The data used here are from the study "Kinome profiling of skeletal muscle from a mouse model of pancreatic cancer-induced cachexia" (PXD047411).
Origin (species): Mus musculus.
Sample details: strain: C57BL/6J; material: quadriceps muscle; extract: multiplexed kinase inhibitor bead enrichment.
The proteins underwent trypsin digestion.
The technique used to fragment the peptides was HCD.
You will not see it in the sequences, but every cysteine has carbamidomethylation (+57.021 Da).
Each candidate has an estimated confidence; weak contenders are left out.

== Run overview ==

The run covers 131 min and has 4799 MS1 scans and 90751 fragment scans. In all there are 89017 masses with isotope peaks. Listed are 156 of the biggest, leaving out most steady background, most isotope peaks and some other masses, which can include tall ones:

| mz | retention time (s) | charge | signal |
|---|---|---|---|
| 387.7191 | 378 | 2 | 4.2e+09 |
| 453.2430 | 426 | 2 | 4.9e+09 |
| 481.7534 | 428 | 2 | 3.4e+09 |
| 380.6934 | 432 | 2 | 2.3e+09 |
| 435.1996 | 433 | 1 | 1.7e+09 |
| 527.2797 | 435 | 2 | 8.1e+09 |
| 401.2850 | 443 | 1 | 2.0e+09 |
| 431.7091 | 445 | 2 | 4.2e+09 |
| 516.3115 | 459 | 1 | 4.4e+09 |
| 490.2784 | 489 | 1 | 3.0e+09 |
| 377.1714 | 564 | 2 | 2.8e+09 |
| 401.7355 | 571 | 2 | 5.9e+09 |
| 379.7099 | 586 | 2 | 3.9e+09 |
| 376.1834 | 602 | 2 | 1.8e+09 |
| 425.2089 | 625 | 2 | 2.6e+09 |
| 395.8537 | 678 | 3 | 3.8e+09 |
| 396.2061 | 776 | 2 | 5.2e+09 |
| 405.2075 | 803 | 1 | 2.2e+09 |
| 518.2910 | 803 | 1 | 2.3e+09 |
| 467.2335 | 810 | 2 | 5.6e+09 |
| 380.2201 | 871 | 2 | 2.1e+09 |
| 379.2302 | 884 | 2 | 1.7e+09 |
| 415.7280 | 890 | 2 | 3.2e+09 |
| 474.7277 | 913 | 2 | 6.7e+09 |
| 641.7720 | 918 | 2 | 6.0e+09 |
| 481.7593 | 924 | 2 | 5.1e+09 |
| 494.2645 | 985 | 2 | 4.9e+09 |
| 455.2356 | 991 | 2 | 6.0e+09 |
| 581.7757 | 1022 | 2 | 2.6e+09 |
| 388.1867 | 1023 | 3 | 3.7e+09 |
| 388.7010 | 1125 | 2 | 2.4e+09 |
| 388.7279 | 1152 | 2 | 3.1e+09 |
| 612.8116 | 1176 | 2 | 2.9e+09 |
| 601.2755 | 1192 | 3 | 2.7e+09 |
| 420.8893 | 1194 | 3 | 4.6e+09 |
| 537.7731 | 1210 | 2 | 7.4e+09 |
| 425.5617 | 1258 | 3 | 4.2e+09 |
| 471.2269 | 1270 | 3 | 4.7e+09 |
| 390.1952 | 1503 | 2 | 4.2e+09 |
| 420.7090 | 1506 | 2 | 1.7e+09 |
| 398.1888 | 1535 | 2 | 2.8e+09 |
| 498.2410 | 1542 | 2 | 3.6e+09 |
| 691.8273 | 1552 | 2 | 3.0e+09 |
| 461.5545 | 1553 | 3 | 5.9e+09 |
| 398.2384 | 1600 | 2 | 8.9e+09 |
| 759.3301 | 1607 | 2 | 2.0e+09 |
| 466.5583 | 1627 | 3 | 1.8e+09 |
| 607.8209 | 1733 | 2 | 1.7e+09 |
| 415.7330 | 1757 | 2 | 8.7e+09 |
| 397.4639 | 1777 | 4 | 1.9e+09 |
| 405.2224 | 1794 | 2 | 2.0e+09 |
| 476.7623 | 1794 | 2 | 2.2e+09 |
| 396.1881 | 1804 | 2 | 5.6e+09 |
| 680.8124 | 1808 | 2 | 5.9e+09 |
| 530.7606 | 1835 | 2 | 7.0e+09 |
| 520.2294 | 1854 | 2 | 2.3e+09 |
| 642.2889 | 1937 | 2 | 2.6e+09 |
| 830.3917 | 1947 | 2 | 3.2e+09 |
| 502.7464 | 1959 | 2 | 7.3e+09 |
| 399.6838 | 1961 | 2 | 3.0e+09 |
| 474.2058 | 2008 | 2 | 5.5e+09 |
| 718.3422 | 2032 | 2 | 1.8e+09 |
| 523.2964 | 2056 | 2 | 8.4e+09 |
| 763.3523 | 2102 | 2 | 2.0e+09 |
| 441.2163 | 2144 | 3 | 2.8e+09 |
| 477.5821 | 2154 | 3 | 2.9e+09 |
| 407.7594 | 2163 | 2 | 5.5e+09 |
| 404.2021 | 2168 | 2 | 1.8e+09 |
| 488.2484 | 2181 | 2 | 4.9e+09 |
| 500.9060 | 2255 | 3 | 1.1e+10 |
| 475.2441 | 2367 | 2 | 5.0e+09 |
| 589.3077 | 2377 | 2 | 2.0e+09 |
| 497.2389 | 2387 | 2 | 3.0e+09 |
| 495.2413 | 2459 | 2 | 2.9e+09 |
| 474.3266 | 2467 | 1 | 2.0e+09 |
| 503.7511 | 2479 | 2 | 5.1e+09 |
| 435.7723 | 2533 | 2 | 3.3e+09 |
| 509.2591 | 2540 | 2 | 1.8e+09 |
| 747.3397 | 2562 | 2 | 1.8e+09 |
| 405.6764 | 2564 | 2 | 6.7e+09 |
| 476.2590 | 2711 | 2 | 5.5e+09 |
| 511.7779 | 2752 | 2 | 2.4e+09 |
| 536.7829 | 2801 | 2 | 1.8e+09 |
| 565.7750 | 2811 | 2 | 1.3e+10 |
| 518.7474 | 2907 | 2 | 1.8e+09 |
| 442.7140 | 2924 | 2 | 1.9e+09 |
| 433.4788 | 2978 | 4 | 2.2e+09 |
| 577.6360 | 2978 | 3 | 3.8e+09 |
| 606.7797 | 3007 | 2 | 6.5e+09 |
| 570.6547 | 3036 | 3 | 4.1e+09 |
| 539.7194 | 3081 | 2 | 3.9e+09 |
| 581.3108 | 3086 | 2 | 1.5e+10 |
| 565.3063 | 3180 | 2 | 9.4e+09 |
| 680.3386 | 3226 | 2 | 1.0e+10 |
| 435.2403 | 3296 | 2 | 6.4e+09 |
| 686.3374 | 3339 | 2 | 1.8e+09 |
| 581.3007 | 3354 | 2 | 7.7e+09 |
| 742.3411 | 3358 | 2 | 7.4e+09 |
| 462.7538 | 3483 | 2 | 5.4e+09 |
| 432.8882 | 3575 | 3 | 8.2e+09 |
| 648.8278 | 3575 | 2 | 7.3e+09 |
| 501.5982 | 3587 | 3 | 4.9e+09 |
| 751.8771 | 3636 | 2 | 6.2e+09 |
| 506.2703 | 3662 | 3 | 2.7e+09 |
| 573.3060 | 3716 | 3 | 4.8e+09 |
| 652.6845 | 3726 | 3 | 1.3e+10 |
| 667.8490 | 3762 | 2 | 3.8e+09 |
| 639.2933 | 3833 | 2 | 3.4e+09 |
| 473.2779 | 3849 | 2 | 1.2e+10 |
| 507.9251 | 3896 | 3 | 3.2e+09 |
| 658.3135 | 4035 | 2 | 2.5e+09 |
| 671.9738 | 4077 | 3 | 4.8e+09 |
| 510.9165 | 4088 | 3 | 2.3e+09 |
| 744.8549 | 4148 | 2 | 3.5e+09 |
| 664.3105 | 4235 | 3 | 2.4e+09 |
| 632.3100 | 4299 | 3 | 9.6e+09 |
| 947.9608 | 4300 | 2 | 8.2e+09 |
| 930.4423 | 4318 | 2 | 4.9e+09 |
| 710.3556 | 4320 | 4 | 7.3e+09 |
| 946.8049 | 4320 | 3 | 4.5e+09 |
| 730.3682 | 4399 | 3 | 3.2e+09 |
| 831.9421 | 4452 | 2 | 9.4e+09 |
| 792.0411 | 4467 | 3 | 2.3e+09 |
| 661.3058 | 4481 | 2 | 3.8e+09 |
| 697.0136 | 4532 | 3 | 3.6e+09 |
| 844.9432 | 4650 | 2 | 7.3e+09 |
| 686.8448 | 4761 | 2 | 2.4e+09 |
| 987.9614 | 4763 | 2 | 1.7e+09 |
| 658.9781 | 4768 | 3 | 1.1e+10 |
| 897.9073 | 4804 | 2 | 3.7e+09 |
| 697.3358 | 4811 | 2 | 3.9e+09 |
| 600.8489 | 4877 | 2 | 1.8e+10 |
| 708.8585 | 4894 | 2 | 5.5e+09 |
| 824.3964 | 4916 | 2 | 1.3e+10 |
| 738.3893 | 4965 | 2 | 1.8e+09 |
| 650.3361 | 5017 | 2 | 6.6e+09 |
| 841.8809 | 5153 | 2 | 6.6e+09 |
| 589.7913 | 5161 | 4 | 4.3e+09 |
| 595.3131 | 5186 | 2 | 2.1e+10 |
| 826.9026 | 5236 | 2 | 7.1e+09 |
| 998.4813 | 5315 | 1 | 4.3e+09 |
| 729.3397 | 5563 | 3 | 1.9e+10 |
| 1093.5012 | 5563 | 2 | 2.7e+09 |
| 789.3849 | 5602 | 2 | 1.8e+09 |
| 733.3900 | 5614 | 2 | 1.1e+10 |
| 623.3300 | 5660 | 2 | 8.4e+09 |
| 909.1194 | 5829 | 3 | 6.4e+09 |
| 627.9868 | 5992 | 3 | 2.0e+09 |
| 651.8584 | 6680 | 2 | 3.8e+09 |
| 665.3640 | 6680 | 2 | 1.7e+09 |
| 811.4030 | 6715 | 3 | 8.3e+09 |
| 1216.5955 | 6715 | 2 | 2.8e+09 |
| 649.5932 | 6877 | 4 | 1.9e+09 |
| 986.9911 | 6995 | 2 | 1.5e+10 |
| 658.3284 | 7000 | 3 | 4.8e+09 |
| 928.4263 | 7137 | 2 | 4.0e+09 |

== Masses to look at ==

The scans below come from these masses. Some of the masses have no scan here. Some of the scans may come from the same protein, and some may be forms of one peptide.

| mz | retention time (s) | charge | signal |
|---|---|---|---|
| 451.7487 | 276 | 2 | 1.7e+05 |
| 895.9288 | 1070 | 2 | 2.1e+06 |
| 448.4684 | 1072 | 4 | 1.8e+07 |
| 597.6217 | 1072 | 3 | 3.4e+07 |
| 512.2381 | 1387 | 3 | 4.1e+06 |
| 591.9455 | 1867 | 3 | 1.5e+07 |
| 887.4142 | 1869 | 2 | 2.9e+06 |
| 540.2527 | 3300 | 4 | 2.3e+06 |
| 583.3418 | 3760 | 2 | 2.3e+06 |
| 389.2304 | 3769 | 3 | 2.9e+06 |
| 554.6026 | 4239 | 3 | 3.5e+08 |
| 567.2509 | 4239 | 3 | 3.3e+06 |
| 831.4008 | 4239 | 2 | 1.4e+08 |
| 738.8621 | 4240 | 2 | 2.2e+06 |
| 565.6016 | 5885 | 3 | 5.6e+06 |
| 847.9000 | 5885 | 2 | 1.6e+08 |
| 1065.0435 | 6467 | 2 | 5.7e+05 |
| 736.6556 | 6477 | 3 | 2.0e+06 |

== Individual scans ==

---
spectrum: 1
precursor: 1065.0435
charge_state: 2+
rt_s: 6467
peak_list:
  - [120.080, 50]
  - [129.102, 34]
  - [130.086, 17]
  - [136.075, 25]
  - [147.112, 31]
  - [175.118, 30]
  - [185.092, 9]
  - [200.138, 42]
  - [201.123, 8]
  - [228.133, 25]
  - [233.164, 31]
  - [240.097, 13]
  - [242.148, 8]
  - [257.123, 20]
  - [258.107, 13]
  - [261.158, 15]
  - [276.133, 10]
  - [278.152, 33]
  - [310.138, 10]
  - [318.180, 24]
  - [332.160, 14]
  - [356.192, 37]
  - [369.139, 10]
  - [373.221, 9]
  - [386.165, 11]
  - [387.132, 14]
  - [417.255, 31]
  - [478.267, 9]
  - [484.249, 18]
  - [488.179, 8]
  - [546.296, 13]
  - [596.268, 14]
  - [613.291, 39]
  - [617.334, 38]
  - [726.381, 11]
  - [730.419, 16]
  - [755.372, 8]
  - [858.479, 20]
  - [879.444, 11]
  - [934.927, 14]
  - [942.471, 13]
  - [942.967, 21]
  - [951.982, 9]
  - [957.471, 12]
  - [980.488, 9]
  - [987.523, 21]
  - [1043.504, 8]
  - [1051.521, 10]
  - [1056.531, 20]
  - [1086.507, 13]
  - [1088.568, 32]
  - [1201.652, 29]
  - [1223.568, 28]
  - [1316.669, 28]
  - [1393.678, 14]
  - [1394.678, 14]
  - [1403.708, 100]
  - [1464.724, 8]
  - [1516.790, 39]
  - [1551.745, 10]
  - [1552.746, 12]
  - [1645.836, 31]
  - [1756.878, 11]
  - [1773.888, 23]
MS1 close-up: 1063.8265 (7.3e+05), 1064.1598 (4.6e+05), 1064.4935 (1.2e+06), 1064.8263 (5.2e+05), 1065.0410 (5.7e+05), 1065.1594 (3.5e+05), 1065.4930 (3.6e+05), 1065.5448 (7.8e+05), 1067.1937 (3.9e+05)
ID: NLQQEISDLTEQIAEGGKR (0.99)
Peak labels: [(175.12, "y_1"), (417.26, "y_4"), (546.30, "y_5"), (617.33, "y_6"), (730.42, "y_7"), (858.48, "y_8"), (987.52, "y_9"), (1088.57, "y_10"), (1201.65, "y_11"), (1316.67, "y_12"), (1403.71, "y_13"), (1516.79, "y_14"), (1645.84, "y_15"), (1773.89, "y_16"), (228.13, "b_2"), (356.19, "b_3"), (484.25, "b_4"), (613.29, "b_5"), (726.38, "b_6"), (1756.88, "y_16-NH3"), (942.47, "y_17-H2O 2+"), (942.97, "y_17-NH3 2+"), (596.27, "b_5-NH3"), (200.14, "a_2"), (1056.53, "p-NH3 2+"), (201.12, "internal-IS"), (240.10, "internal-QE-H2O"), (242.15, "internal-LQ"), (257.12, "internal-QQ"), (258.11, "internal-QE"), (386.17, "internal-QQE")]
Probable co-eluting peptide: CPETLFQPSFIGMESAGIHETTYNSIMK (3+), giving y_1 147.11, y_2 278.15, b_3 387.13, y_4 478.27, b_4 488.18, y_6 755.37, y_8 957.47, y_9 1086.51, y_10 1223.57, y_12 1393.68, y_14 1551.75

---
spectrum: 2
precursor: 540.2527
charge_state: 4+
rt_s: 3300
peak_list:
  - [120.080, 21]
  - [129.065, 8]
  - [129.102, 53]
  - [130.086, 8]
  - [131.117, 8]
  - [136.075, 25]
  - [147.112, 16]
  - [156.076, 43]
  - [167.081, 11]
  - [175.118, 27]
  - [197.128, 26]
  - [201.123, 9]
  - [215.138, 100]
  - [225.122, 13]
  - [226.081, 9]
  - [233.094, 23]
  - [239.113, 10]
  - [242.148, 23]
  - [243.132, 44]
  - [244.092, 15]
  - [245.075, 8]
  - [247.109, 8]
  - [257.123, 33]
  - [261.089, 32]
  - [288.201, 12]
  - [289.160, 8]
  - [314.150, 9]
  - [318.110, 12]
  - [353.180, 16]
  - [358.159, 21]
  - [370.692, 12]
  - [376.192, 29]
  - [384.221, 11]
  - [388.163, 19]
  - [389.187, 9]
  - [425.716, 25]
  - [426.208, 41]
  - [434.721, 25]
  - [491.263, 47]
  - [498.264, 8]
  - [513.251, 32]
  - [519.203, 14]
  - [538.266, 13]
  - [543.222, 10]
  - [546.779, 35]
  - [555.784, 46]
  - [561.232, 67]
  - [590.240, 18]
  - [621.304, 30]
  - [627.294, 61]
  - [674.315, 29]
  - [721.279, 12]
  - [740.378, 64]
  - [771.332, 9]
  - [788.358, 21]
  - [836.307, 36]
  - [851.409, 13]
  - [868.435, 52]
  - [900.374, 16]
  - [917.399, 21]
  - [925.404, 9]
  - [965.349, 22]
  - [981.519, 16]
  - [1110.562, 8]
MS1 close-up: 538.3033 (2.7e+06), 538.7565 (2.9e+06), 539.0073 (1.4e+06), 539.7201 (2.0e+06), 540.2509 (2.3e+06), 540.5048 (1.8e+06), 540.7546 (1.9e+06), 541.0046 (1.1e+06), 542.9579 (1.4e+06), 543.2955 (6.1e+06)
ID: KMEGDLNEMEIQLNHSNR (0.99)
Peak labels: [(175.12, "y_1"), (289.16, "y_2"), (376.19, "y_3"), (513.25, "y_4"), (627.29, "y_5"), (314.15, "y_5 2+"), (740.38, "y_6"), (370.69, "y_6 2+"), (868.44, "y_7"), (434.72, "y_7 2+"), (981.52, "y_8"), (491.26, "y_8 2+"), (1110.56, "y_9"), (555.78, "y_9 2+"), (621.30, "y_10 2+"), (389.19, "b_3"), (561.23, "b_5"), (674.32, "b_6"), (788.36, "b_7"), (917.40, "b_8"), (851.41, "y_7-NH3"), (425.72, "y_7-H2O 2+"), (426.21, "y_7-NH3 2+"), (546.78, "y_9-H2O 2+"), (543.22, "b_5-H2O"), (771.33, "b_7-NH3"), (900.37, "b_8-NH3"), (215.14, "internal-EI-CO"), (225.12, "internal-EI-H2O"), (226.08, "internal-NE-H2O"), (233.09, "internal-ME-CO"), (242.15, "internal-IQ"), (243.13, "internal-EI"), (244.09, "internal-NE"), (261.09, "internal-ME"), (318.11, "internal-MEG")]

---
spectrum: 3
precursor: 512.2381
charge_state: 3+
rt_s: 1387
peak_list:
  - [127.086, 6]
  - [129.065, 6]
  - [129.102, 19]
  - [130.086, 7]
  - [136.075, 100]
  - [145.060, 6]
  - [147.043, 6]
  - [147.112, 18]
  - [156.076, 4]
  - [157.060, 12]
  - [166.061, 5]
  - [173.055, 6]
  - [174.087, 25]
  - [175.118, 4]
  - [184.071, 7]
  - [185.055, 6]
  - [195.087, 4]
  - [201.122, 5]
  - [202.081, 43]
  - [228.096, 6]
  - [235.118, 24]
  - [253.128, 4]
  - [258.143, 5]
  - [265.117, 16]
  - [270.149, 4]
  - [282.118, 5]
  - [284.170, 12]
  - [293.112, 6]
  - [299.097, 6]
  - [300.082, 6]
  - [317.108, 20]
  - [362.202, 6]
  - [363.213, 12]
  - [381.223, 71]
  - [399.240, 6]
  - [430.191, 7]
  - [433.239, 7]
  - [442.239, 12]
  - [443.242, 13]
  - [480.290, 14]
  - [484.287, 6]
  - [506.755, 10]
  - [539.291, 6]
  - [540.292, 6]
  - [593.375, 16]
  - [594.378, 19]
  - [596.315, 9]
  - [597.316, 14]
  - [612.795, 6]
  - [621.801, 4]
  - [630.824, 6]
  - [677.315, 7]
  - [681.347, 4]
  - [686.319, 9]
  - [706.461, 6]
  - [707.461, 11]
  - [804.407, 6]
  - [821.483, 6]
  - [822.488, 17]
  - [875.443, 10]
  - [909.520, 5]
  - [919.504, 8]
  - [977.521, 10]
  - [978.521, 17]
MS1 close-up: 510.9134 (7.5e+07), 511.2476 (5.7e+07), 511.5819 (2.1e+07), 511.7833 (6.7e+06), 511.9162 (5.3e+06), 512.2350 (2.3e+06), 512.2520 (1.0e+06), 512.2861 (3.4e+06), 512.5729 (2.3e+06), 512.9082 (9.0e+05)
ID: YEETHAELEASQK (0.99)
Peak labels: [(147.11, "y_1"), (362.20, "y_3"), (433.24, "y_4"), (804.41, "y_7"), (875.44, "y_8"), (506.76, "y_9 2+"), (621.80, "y_11 2+"), (686.32, "y_12 2+"), (293.11, "b_2"), (129.10, "y_1-H2O"), (130.09, "y_1-NH3"), (258.14, "y_2-NH3"), (612.80, "y_11-H2O 2+"), (677.32, "y_12-H2O 2+"), (265.12, "a_2"), (136.08, "imm(Y)")]
Probable co-eluting peptide: NSDIIVPHK (2+), giving b_2 202.08, y_2 284.17, b_3 317.11, y_3 381.22, b_4 430.19, y_4 480.29, y_5 593.38, y_6 706.46, y_7 821.48

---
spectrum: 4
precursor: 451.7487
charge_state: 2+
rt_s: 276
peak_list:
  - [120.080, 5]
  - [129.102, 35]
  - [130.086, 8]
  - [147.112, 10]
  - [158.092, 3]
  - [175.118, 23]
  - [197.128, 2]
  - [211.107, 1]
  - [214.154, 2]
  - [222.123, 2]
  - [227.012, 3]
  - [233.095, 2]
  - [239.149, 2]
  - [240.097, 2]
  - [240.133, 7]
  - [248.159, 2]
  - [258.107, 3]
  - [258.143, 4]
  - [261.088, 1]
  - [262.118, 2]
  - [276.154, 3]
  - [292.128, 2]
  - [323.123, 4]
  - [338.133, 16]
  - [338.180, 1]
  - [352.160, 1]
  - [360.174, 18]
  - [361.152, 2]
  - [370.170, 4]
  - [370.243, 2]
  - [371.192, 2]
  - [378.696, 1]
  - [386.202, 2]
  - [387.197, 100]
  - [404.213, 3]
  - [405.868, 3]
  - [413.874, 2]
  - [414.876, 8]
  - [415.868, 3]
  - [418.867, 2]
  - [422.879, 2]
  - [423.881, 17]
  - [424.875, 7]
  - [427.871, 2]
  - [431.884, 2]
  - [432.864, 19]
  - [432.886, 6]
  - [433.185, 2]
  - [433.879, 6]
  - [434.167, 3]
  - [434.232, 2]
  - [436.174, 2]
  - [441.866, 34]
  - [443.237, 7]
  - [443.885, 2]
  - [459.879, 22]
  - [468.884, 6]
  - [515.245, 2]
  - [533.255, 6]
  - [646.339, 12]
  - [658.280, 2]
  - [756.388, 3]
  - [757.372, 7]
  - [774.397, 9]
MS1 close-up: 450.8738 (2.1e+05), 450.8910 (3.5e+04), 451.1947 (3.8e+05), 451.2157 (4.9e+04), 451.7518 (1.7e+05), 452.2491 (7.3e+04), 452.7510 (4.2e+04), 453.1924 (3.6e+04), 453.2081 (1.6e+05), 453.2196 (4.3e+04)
ID: KQIEQEK (0.99)
Peak labels: [(147.11, "y_1"), (276.15, "y_2"), (404.21, "y_3"), (533.26, "y_4"), (646.34, "y_5"), (774.40, "y_6"), (370.24, "b_3"), (756.39, "b_6"), (378.70, "b_6 2+"), (129.10, "y_1-H2O"), (130.09, "y_1-NH3"), (258.14, "y_2-H2O"), (386.20, "y_3-H2O"), (515.25, "y_4-H2O"), (757.37, "y_6-NH3"), (239.15, "b_2-H2O"), (240.13, "b_2-NH3"), (443.24, "p-NH3 2+")]

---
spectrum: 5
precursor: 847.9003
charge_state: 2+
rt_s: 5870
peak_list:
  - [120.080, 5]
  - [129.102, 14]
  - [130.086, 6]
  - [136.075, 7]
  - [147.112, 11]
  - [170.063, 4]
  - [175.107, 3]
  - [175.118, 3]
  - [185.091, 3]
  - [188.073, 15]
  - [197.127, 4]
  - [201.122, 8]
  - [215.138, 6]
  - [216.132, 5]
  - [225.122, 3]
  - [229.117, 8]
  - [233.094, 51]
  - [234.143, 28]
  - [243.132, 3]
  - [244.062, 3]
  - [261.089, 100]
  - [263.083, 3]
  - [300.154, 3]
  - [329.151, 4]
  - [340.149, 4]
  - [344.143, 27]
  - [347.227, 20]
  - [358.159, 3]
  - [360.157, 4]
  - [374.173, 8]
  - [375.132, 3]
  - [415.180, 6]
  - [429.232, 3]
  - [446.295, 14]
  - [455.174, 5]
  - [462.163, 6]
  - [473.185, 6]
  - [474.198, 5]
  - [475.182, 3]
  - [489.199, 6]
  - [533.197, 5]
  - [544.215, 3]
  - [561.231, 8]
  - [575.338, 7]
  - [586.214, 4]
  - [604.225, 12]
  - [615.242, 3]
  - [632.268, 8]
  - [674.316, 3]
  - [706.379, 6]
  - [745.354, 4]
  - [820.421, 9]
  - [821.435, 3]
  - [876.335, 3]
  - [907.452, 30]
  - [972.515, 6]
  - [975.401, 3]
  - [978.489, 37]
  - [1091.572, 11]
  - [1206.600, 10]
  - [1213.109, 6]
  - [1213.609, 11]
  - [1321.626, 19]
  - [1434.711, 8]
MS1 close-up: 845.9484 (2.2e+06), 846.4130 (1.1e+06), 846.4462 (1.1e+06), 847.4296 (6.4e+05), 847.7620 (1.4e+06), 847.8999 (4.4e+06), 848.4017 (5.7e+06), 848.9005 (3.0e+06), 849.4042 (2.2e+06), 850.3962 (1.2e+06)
ID: MEIDDLASNMEVISK (0.99)
Peak labels: [(147.11, "y_1"), (234.14, "y_2"), (347.23, "y_3"), (446.30, "y_4"), (575.34, "y_5"), (706.38, "y_6"), (820.42, "y_7"), (907.45, "y_8"), (978.49, "y_9"), (1091.57, "y_10"), (1206.60, "y_11"), (1321.63, "y_12"), (1434.71, "y_13"), (261.09, "b_2"), (374.17, "b_3"), (489.20, "b_4"), (604.23, "b_5"), (129.10, "y_1-H2O"), (130.09, "y_1-NH3"), (216.13, "y_2-H2O"), (586.21, "b_5-H2O"), (233.09, "a_2"), (201.12, "internal-IS"), (215.14, "internal-EI-CO"), (225.12, "internal-EI-H2O"), (229.12, "internal-ID"), (243.13, "internal-EI"), (300.15, "internal-DLA"), (340.15, "internal-EID-H2O"), (344.14, "internal-IDD"), (358.16, "internal-EID"), (360.16, "internal-MEV"), (375.13, "internal-NME"), (415.18, "internal-DDLA"), (429.23, "internal-EVIS"), (462.16, "internal-SNME"), (473.19, "internal-EIDD"), (474.20, "internal-NMEV")]

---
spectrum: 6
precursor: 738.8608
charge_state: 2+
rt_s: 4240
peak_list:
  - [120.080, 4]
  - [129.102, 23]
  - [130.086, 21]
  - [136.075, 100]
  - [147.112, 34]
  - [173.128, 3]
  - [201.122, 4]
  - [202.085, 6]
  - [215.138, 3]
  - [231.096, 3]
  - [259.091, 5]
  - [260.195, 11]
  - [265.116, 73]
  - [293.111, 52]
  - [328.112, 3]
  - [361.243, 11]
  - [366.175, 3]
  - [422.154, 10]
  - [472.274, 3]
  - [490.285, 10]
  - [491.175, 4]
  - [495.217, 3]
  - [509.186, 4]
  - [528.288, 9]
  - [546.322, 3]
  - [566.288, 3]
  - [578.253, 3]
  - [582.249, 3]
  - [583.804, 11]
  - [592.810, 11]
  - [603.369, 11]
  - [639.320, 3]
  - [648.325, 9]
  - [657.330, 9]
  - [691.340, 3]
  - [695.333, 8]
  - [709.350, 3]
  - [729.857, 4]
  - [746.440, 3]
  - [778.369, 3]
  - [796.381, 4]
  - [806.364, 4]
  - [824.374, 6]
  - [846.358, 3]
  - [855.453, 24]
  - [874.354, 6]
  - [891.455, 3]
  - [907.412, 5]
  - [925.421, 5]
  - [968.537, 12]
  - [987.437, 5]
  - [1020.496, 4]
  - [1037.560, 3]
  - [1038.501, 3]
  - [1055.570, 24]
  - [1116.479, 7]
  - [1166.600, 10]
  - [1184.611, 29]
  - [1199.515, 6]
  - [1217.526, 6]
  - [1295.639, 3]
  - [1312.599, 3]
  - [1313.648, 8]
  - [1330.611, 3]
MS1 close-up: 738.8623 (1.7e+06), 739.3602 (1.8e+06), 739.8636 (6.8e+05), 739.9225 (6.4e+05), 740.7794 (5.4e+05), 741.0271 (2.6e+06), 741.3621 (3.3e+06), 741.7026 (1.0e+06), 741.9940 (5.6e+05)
ID: YEESLDHLETLK (0.99)
Peak labels: [(147.11, "y_1"), (260.20, "y_2"), (361.24, "y_3"), (490.29, "y_4"), (603.37, "y_5"), (855.45, "y_7"), (968.54, "y_8"), (1055.57, "y_9"), (528.29, "y_9 2+"), (1184.61, "y_10"), (592.81, "y_10 2+"), (1313.65, "y_11"), (657.33, "y_11 2+"), (293.11, "b_2"), (422.15, "b_3"), (509.19, "b_4"), (874.35, "b_7"), (987.44, "b_8"), (1116.48, "b_9"), (1217.53, "b_10"), (1330.61, "b_11"), (129.10, "y_1-H2O"), (130.09, "y_1-NH3"), (472.27, "y_4-H2O"), (1037.56, "y_9-H2O"), (1166.60, "y_10-H2O"), (583.80, "y_10-H2O 2+"), (1295.64, "y_11-H2O"), (648.33, "y_11-H2O 2+"), (491.18, "b_4-H2O"), (1199.52, "b_10-H2O"), (1312.60, "b_11-H2O"), (265.12, "a_2"), (846.36, "a_7"), (729.86, "p-H2O 2+"), (173.13, "internal-SL-CO"), (201.12, "internal-SL"), (215.14, "internal-TL"), (231.10, "internal-ET"), (259.09, "internal-EE"), (366.18, "internal-LDH"), (495.22, "internal-DHLE"), (136.08, "imm(Y)")]

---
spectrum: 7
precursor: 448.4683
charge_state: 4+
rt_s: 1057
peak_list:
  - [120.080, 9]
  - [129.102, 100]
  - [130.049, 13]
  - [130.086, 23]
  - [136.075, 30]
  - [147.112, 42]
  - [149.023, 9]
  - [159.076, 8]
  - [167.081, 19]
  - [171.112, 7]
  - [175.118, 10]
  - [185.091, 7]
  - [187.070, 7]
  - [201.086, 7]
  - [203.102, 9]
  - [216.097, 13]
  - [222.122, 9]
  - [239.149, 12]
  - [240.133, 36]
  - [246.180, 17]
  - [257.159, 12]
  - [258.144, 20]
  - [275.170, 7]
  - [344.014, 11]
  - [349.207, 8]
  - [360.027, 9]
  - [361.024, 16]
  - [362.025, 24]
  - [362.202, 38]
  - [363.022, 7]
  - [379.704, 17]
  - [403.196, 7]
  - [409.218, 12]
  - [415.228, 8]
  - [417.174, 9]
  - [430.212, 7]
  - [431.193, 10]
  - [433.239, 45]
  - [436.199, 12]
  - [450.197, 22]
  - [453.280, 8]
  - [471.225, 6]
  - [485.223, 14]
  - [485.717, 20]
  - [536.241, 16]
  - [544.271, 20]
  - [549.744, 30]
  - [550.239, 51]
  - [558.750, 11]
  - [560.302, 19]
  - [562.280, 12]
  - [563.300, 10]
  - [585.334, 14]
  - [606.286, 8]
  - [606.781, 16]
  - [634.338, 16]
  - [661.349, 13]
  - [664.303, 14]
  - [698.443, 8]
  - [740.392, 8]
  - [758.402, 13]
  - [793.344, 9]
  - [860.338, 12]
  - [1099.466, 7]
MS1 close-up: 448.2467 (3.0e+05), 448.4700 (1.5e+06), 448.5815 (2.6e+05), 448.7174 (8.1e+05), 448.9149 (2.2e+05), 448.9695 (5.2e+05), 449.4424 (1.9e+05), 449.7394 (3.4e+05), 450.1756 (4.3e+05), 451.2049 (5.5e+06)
Against scan 3, this peptide measures about 256.15 Da heavier. The peaks in common include that scan's y_1, y_3 and y_4.
ID: QKYEETHAELEASQK (0.99)
Peak labels: [(147.11, "y_1"), (275.17, "y_2"), (362.20, "y_3"), (433.24, "y_4"), (562.28, "y_5"), (257.16, "b_2"), (558.75, "b_9 2+"), (129.10, "y_1-H2O"), (130.09, "y_1-NH3"), (258.14, "y_2-NH3"), (415.23, "y_4-H2O"), (544.27, "y_5-H2O"), (239.15, "b_2-H2O"), (240.13, "b_2-NH3"), (120.08, "b_2-H2O 2+"), (403.20, "b_3-NH3"), (450.20, "b_7-NH3 2+"), (485.22, "b_8-H2O 2+"), (485.72, "b_8-NH3 2+"), (1099.47, "b_9-NH3"), (549.74, "b_9-H2O 2+"), (550.24, "b_9-NH3 2+"), (606.29, "b_10-H2O 2+"), (606.78, "b_10-NH3 2+"), (159.08, "internal-AS"), (201.09, "internal-AE"), (216.10, "internal-SQ"), (136.08, "imm(Y)")]

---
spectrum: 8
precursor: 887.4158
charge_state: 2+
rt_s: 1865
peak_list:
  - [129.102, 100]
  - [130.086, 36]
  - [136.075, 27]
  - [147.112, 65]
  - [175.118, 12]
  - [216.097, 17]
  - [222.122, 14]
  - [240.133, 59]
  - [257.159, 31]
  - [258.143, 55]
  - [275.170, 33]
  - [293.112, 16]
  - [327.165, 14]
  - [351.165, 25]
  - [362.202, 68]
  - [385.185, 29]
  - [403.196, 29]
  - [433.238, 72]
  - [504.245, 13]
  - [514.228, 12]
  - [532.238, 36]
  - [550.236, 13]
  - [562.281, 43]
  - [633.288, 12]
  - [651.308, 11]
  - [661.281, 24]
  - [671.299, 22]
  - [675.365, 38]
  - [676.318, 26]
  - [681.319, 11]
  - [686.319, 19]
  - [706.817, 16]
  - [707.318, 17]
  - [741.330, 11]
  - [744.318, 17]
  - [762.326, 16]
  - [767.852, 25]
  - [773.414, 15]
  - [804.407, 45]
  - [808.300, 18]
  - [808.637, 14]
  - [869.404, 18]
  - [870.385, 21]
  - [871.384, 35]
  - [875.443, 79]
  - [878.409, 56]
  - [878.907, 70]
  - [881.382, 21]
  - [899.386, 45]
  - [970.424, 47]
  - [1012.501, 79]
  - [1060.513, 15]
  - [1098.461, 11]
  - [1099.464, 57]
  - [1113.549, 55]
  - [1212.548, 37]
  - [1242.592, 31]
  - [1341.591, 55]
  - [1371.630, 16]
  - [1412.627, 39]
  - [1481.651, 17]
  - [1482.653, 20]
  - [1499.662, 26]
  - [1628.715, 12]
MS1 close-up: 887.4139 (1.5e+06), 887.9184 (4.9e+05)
Compared with scan 7, this peptide measures about 17.03 Da lighter. Recurring here: that scan's y_1, y_2, y_3, y_4 and y_5. Moved by the same mass, divided by the ion's charge: scan 7's b_2 to 240.13, b_9 2+ to 550.24.
ID: (-17.03)-QKYEETHAELEASQK (0.99)
Peak labels: [(147.11, "y_1"), (275.17, "y_2"), (362.20, "y_3"), (433.24, "y_4"), (562.28, "y_5"), (675.37, "y_6"), (804.41, "y_7"), (875.44, "y_8"), (1012.50, "y_9"), (1113.55, "y_10"), (1242.59, "y_11"), (1371.63, "y_12"), (686.32, "y_12 2+"), (767.85, "y_13 2+"), (240.13, "b_2"), (403.20, "b_3"), (532.24, "b_4"), (661.28, "b_5"), (762.33, "b_6"), (899.39, "b_7"), (970.42, "b_8"), (1099.46, "b_9"), (550.24, "b_9 2+"), (1212.55, "b_10"), (1341.59, "b_11"), (671.30, "b_11 2+"), (1412.63, "b_12"), (706.82, "b_12 2+"), (1499.66, "b_13"), (129.10, "y_1-H2O"), (130.09, "y_1-NH3"), (257.16, "y_2-H2O"), (258.14, "y_2-NH3"), (222.12, "b_2-H2O"), (385.19, "b_3-H2O"), (514.23, "b_4-H2O"), (744.32, "b_6-H2O"), (881.38, "b_7-H2O"), (1481.65, "b_13-H2O"), (741.33, "b_13-H2O 2+"), (504.25, "a_4"), (633.29, "a_5"), (878.41, "p-H2O 2+"), (878.91, "p-NH3 2+"), (216.10, "internal-SQ"), (293.11, "internal-YE"), (136.08, "imm(Y)"), (707.32, "b_12 2+ M+1"), (1482.65, "b_13-H2O M+1")]

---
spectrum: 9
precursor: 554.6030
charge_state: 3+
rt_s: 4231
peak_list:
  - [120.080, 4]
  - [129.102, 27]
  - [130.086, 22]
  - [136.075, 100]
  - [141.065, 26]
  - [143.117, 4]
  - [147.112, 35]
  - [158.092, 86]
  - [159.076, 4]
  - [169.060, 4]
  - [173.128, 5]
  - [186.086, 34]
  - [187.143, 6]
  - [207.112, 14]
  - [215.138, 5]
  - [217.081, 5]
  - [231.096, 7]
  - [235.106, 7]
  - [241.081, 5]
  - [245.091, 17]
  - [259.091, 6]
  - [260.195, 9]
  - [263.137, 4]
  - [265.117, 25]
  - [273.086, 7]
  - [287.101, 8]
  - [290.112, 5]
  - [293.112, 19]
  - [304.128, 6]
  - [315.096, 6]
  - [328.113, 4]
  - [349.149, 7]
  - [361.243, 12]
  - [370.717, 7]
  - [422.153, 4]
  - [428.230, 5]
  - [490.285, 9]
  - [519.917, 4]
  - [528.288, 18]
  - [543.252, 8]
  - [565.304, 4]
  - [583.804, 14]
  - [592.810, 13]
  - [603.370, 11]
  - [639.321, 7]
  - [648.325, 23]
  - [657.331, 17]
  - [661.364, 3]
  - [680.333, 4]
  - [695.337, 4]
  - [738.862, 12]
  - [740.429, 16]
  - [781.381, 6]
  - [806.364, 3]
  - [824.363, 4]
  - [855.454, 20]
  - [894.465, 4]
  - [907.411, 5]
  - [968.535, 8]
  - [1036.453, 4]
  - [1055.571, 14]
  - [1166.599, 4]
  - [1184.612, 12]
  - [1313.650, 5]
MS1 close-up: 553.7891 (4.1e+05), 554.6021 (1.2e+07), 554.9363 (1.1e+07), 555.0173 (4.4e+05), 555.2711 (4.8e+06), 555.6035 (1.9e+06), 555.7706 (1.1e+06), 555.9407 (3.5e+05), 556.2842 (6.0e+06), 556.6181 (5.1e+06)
Compared with scan 6, the neutral mass is about 185.08 Da heavier. The two peak together, so the shorter may have broken off the longer in the ion source. Shared peaks include scan 6's y_7, y_8, y_9, y_9 2+, y_10, y_10 2+, y_11 and y_11 2+.
ID: NAYEESLDHLETLK (0.99)
Peak labels: [(147.11, "y_1"), (260.20, "y_2"), (361.24, "y_3"), (490.29, "y_4"), (603.37, "y_5"), (740.43, "y_6"), (370.72, "y_6 2+"), (855.45, "y_7"), (428.23, "y_7 2+"), (968.54, "y_8"), (1055.57, "y_9"), (528.29, "y_9 2+"), (1184.61, "y_10"), (592.81, "y_10 2+"), (1313.65, "y_11"), (657.33, "y_11 2+"), (738.86, "y_12 2+"), (186.09, "b_2"), (349.15, "b_3"), (129.10, "y_1-H2O"), (130.09, "y_1-NH3"), (1166.60, "y_10-H2O"), (583.80, "y_10-H2O 2+"), (648.33, "y_11-H2O 2+"), (169.06, "b_2-NH3"), (158.09, "a_2"), (187.14, "internal-TL-CO"), (207.11, "internal-AY-CO"), (215.14, "internal-TL"), (217.08, "internal-ES"), (231.10, "internal-ET"), (235.11, "internal-AY"), (241.08, "internal-EE-H2O"), (259.09, "internal-EE"), (265.12, "internal-YE-CO"), (293.11, "internal-YE"), (422.15, "internal-YEE"), (136.08, "imm(Y)")]

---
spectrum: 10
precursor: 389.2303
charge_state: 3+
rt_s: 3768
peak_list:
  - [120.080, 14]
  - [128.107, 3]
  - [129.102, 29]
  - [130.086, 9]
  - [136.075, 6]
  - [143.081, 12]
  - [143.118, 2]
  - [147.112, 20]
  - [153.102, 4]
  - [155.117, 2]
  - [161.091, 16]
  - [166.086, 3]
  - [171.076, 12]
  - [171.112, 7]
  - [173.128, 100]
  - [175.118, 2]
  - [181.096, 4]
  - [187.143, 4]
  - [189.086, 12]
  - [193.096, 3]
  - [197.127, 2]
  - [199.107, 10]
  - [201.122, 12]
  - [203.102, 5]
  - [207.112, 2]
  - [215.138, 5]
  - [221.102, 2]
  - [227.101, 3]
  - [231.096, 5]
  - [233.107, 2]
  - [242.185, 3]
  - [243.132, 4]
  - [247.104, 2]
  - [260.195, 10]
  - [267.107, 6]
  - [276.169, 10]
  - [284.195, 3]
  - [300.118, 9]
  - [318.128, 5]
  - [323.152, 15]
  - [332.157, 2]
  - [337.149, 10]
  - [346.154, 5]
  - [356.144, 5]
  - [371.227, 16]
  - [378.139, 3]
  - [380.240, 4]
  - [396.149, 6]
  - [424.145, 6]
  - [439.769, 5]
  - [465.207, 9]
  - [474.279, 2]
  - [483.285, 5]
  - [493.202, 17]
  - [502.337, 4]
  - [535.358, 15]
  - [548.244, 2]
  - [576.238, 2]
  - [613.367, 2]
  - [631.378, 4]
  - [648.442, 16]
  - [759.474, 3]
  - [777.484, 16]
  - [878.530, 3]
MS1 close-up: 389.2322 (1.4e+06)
ID: SLSTELFKLK (0.50) / SLSTELFKIK (0.50)
The sequence fits with Ile and with Leu.
Peak labels, taking the likeliest candidate: [(147.11, "y_1"), (260.20, "y_2"), (535.36, "y_4"), (648.44, "y_5"), (777.48, "y_6"), (878.53, "y_7"), (439.77, "y_7 2+"), (483.29, "y_8 2+"), (201.12, "b_2"), (129.10, "y_1-H2O"), (130.09, "y_1-NH3"), (242.19, "y_2-H2O"), (759.47, "y_6-H2O"), (380.24, "y_6-H2O 2+"), (474.28, "y_8-H2O 2+"), (173.13, "a_2"), (161.09, "internal-ST-CO"), (171.08, "internal-ST-H2O"), (189.09, "internal-ST"), (203.10, "internal-TE-CO"), (215.14, "internal-EL-CO"), (231.10, "internal-TE"), (243.13, "internal-EL"), (276.17, "internal-FK"), (300.12, "internal-STE-H2O"), (318.13, "internal-STE"), (502.34, "internal-LFKL"), (120.08, "imm(F)")]

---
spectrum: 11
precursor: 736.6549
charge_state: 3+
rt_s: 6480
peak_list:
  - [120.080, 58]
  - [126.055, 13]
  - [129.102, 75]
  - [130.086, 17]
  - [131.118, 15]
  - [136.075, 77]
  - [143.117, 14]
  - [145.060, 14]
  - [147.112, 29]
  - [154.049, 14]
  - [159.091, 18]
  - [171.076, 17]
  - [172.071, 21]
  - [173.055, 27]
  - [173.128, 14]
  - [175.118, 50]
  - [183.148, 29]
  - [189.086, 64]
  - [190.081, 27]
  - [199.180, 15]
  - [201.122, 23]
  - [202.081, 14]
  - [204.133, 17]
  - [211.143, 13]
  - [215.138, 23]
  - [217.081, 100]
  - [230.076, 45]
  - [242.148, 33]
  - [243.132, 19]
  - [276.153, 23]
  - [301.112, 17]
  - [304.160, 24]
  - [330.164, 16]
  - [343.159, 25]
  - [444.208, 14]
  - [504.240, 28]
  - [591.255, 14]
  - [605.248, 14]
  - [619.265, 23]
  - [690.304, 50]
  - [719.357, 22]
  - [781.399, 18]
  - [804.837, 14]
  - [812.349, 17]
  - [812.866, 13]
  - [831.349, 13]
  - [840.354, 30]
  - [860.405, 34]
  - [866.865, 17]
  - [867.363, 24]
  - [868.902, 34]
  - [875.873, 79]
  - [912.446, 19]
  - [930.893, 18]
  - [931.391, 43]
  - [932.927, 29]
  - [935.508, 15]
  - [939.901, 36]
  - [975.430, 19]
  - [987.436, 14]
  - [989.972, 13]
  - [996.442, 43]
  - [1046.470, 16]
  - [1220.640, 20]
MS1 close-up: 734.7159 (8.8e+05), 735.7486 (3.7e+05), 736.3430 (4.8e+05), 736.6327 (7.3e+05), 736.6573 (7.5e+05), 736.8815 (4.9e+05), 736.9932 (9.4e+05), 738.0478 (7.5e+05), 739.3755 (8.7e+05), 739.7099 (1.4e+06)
ID: SELQAALEEAEASLEHEEGK + a calcium ion in place of two protons (+37.947 Da) (site open) (0.40) / anything else (0.60)
Peak labels: [(147.11, "y_1"), (204.13, "y_2"), (804.84, "y_14 2+"), (840.35, "y_15 2+"), (875.87, "y_16 2+"), (939.90, "y_17 2+"), (996.44, "y_18 2+"), (217.08, "b_2"), (330.16, "b_3"), (129.10, "y_1-H2O"), (130.09, "y_1-NH3"), (444.21, "y_4-H2O"), (831.35, "y_15-H2O 2+"), (866.87, "y_16-H2O 2+"), (867.36, "y_16-NH3 2+"), (930.89, "y_17-H2O 2+"), (931.39, "y_17-NH3 2+"), (987.44, "y_18-H2O 2+"), (189.09, "a_2")]

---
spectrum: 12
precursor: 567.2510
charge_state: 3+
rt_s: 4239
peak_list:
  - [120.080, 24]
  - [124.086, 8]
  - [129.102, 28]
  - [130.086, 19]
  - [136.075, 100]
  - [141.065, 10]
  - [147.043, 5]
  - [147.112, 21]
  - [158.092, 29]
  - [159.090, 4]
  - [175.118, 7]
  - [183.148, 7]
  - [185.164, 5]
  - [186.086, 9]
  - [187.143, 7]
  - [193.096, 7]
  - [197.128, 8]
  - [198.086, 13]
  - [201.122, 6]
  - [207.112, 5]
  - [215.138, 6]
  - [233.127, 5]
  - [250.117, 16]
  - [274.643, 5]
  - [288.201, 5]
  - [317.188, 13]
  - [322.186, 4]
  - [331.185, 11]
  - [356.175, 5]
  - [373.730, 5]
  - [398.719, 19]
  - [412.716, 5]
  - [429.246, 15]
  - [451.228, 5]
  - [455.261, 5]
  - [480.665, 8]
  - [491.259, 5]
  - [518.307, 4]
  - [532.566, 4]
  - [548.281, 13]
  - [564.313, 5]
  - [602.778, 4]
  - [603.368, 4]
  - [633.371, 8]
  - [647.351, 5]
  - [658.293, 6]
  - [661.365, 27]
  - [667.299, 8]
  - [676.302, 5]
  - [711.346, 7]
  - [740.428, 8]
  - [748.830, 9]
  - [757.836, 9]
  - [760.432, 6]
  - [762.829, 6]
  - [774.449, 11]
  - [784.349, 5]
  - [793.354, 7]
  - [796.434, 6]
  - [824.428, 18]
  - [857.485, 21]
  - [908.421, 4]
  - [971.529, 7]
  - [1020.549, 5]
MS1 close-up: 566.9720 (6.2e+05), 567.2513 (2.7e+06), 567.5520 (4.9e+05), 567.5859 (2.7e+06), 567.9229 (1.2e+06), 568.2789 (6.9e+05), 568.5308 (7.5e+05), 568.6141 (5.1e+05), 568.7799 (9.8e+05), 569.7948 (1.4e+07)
ID: NAYEESLDHLETLK and a calcium ion in place of two protons (+37.947 Da), position not fixed by the fragments (0.40) / anything else (0.60)
Peak labels: [(147.11, "y_1"), (603.37, "y_5"), (740.43, "y_6"), (676.30, "y_11 2+"), (757.84, "y_12 2+"), (793.35, "y_13 2+"), (186.09, "b_2"), (129.10, "y_1-H2O"), (130.09, "y_1-NH3"), (602.78, "y_10-H2O 2+"), (667.30, "y_11-H2O 2+"), (748.83, "y_12-H2O 2+"), (784.35, "y_13-H2O 2+"), (158.09, "a_2"), (136.08, "imm(Y)")]

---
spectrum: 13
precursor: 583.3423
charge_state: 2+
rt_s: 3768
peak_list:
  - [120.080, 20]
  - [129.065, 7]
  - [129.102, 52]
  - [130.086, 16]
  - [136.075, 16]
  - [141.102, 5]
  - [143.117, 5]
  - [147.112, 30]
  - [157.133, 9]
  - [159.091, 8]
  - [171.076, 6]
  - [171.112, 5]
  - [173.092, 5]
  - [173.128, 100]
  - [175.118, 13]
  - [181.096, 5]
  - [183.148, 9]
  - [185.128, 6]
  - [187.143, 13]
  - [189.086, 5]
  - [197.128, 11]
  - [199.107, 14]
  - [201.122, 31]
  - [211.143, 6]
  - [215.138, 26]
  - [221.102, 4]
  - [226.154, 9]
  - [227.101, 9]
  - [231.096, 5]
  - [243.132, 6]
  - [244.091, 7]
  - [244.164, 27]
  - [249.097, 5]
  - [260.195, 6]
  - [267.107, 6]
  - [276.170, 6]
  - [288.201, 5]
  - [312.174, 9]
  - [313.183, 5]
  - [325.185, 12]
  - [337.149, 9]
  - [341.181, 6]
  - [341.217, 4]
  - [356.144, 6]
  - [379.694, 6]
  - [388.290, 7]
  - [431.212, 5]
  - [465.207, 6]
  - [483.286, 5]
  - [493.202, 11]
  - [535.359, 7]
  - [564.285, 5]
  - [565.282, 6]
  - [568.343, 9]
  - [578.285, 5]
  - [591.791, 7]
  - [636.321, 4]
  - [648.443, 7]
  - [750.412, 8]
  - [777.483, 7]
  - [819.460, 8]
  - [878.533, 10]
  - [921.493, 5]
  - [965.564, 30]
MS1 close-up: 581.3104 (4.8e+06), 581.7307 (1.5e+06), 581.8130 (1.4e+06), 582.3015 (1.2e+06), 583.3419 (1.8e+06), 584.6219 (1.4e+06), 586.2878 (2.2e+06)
ID: SLSTELFKLK (0.50) / SLSTELFKIK (0.50)
The sequence fits with Ile and with Leu.
Peak labels, taking the likeliest candidate: [(147.11, "y_1"), (260.20, "y_2"), (388.29, "y_3"), (535.36, "y_4"), (648.44, "y_5"), (777.48, "y_6"), (878.53, "y_7"), (965.56, "y_8"), (483.29, "y_8 2+"), (201.12, "b_2"), (129.10, "y_1-H2O"), (130.09, "y_1-NH3"), (173.13, "a_2"), (431.21, "internal-LSTE"), (120.08, "imm(F)")]

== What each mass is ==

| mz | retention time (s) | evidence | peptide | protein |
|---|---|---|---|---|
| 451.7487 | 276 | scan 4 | KQIEQEK | Myh1 |
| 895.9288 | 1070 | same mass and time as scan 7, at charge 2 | QKYEETHAELEASQK | Myh1 (or a close relative) |
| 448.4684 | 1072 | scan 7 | QKYEETHAELEASQK | Myh1 (or a close relative) |
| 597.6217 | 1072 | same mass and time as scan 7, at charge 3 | QKYEETHAELEASQK | Myh1 (or a close relative) |
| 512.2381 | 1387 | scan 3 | YEETHAELEASQK | Myh1 (or a close relative) |
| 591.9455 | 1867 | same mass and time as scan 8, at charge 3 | (-17.03)-QKYEETHAELEASQK | Myh1 (or a close relative) |
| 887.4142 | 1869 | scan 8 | (-17.03)-QKYEETHAELEASQK | Myh1 (or a close relative) |
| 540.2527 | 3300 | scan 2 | KMEGDLNEMEIQLNHSNR | Myh1 (or a close relative) |
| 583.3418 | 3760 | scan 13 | SLSTELFKLK (I or L uncertain) | Myh1 (or a close relative) |
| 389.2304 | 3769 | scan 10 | SLSTELFKLK (I or L uncertain) | Myh1 (or a close relative) |
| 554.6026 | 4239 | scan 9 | NAYEESLDHLETLK | Myh1 |
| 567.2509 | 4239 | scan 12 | NAYEESLDHLETLK with a calcium ion in place of two protons (+37.947 Da); the site is not settled (only a guess) | Myh1, if the peptide is right |
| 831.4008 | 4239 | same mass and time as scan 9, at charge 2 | NAYEESLDHLETLK | Myh1 |
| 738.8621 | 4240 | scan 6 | YEESLDHLETLK | Myh1 |
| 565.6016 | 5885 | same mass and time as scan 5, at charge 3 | MEIDDLASNMEVISK | Myh1 |
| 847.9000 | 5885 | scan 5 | MEIDDLASNMEVISK | Myh1 |
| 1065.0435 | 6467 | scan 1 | NLQQEISDLTEQIAEGGKR | Myh1 (or a close relative) |
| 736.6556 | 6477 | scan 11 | SELQAALEEAEASLEHEEGK + a calcium ion in place of two protons (+37.947 Da) (site open) (only a guess) | Myh1, if the peptide is right |

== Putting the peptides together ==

- Scans 1, 2, 3, 4, 5, 6, 7, 8, 9, 10 and 13: 9 peptides of Myosin-1 (Myh1, Q5SX40). These scans cover residues 1233-1247, 1465-1479, 1483-1506, 1511-1529, 1538-1544 and 1624-1641 of its 1942 residues. 5 of the peptides could also come from a close relative. Scans 11 and 12 may belong here too.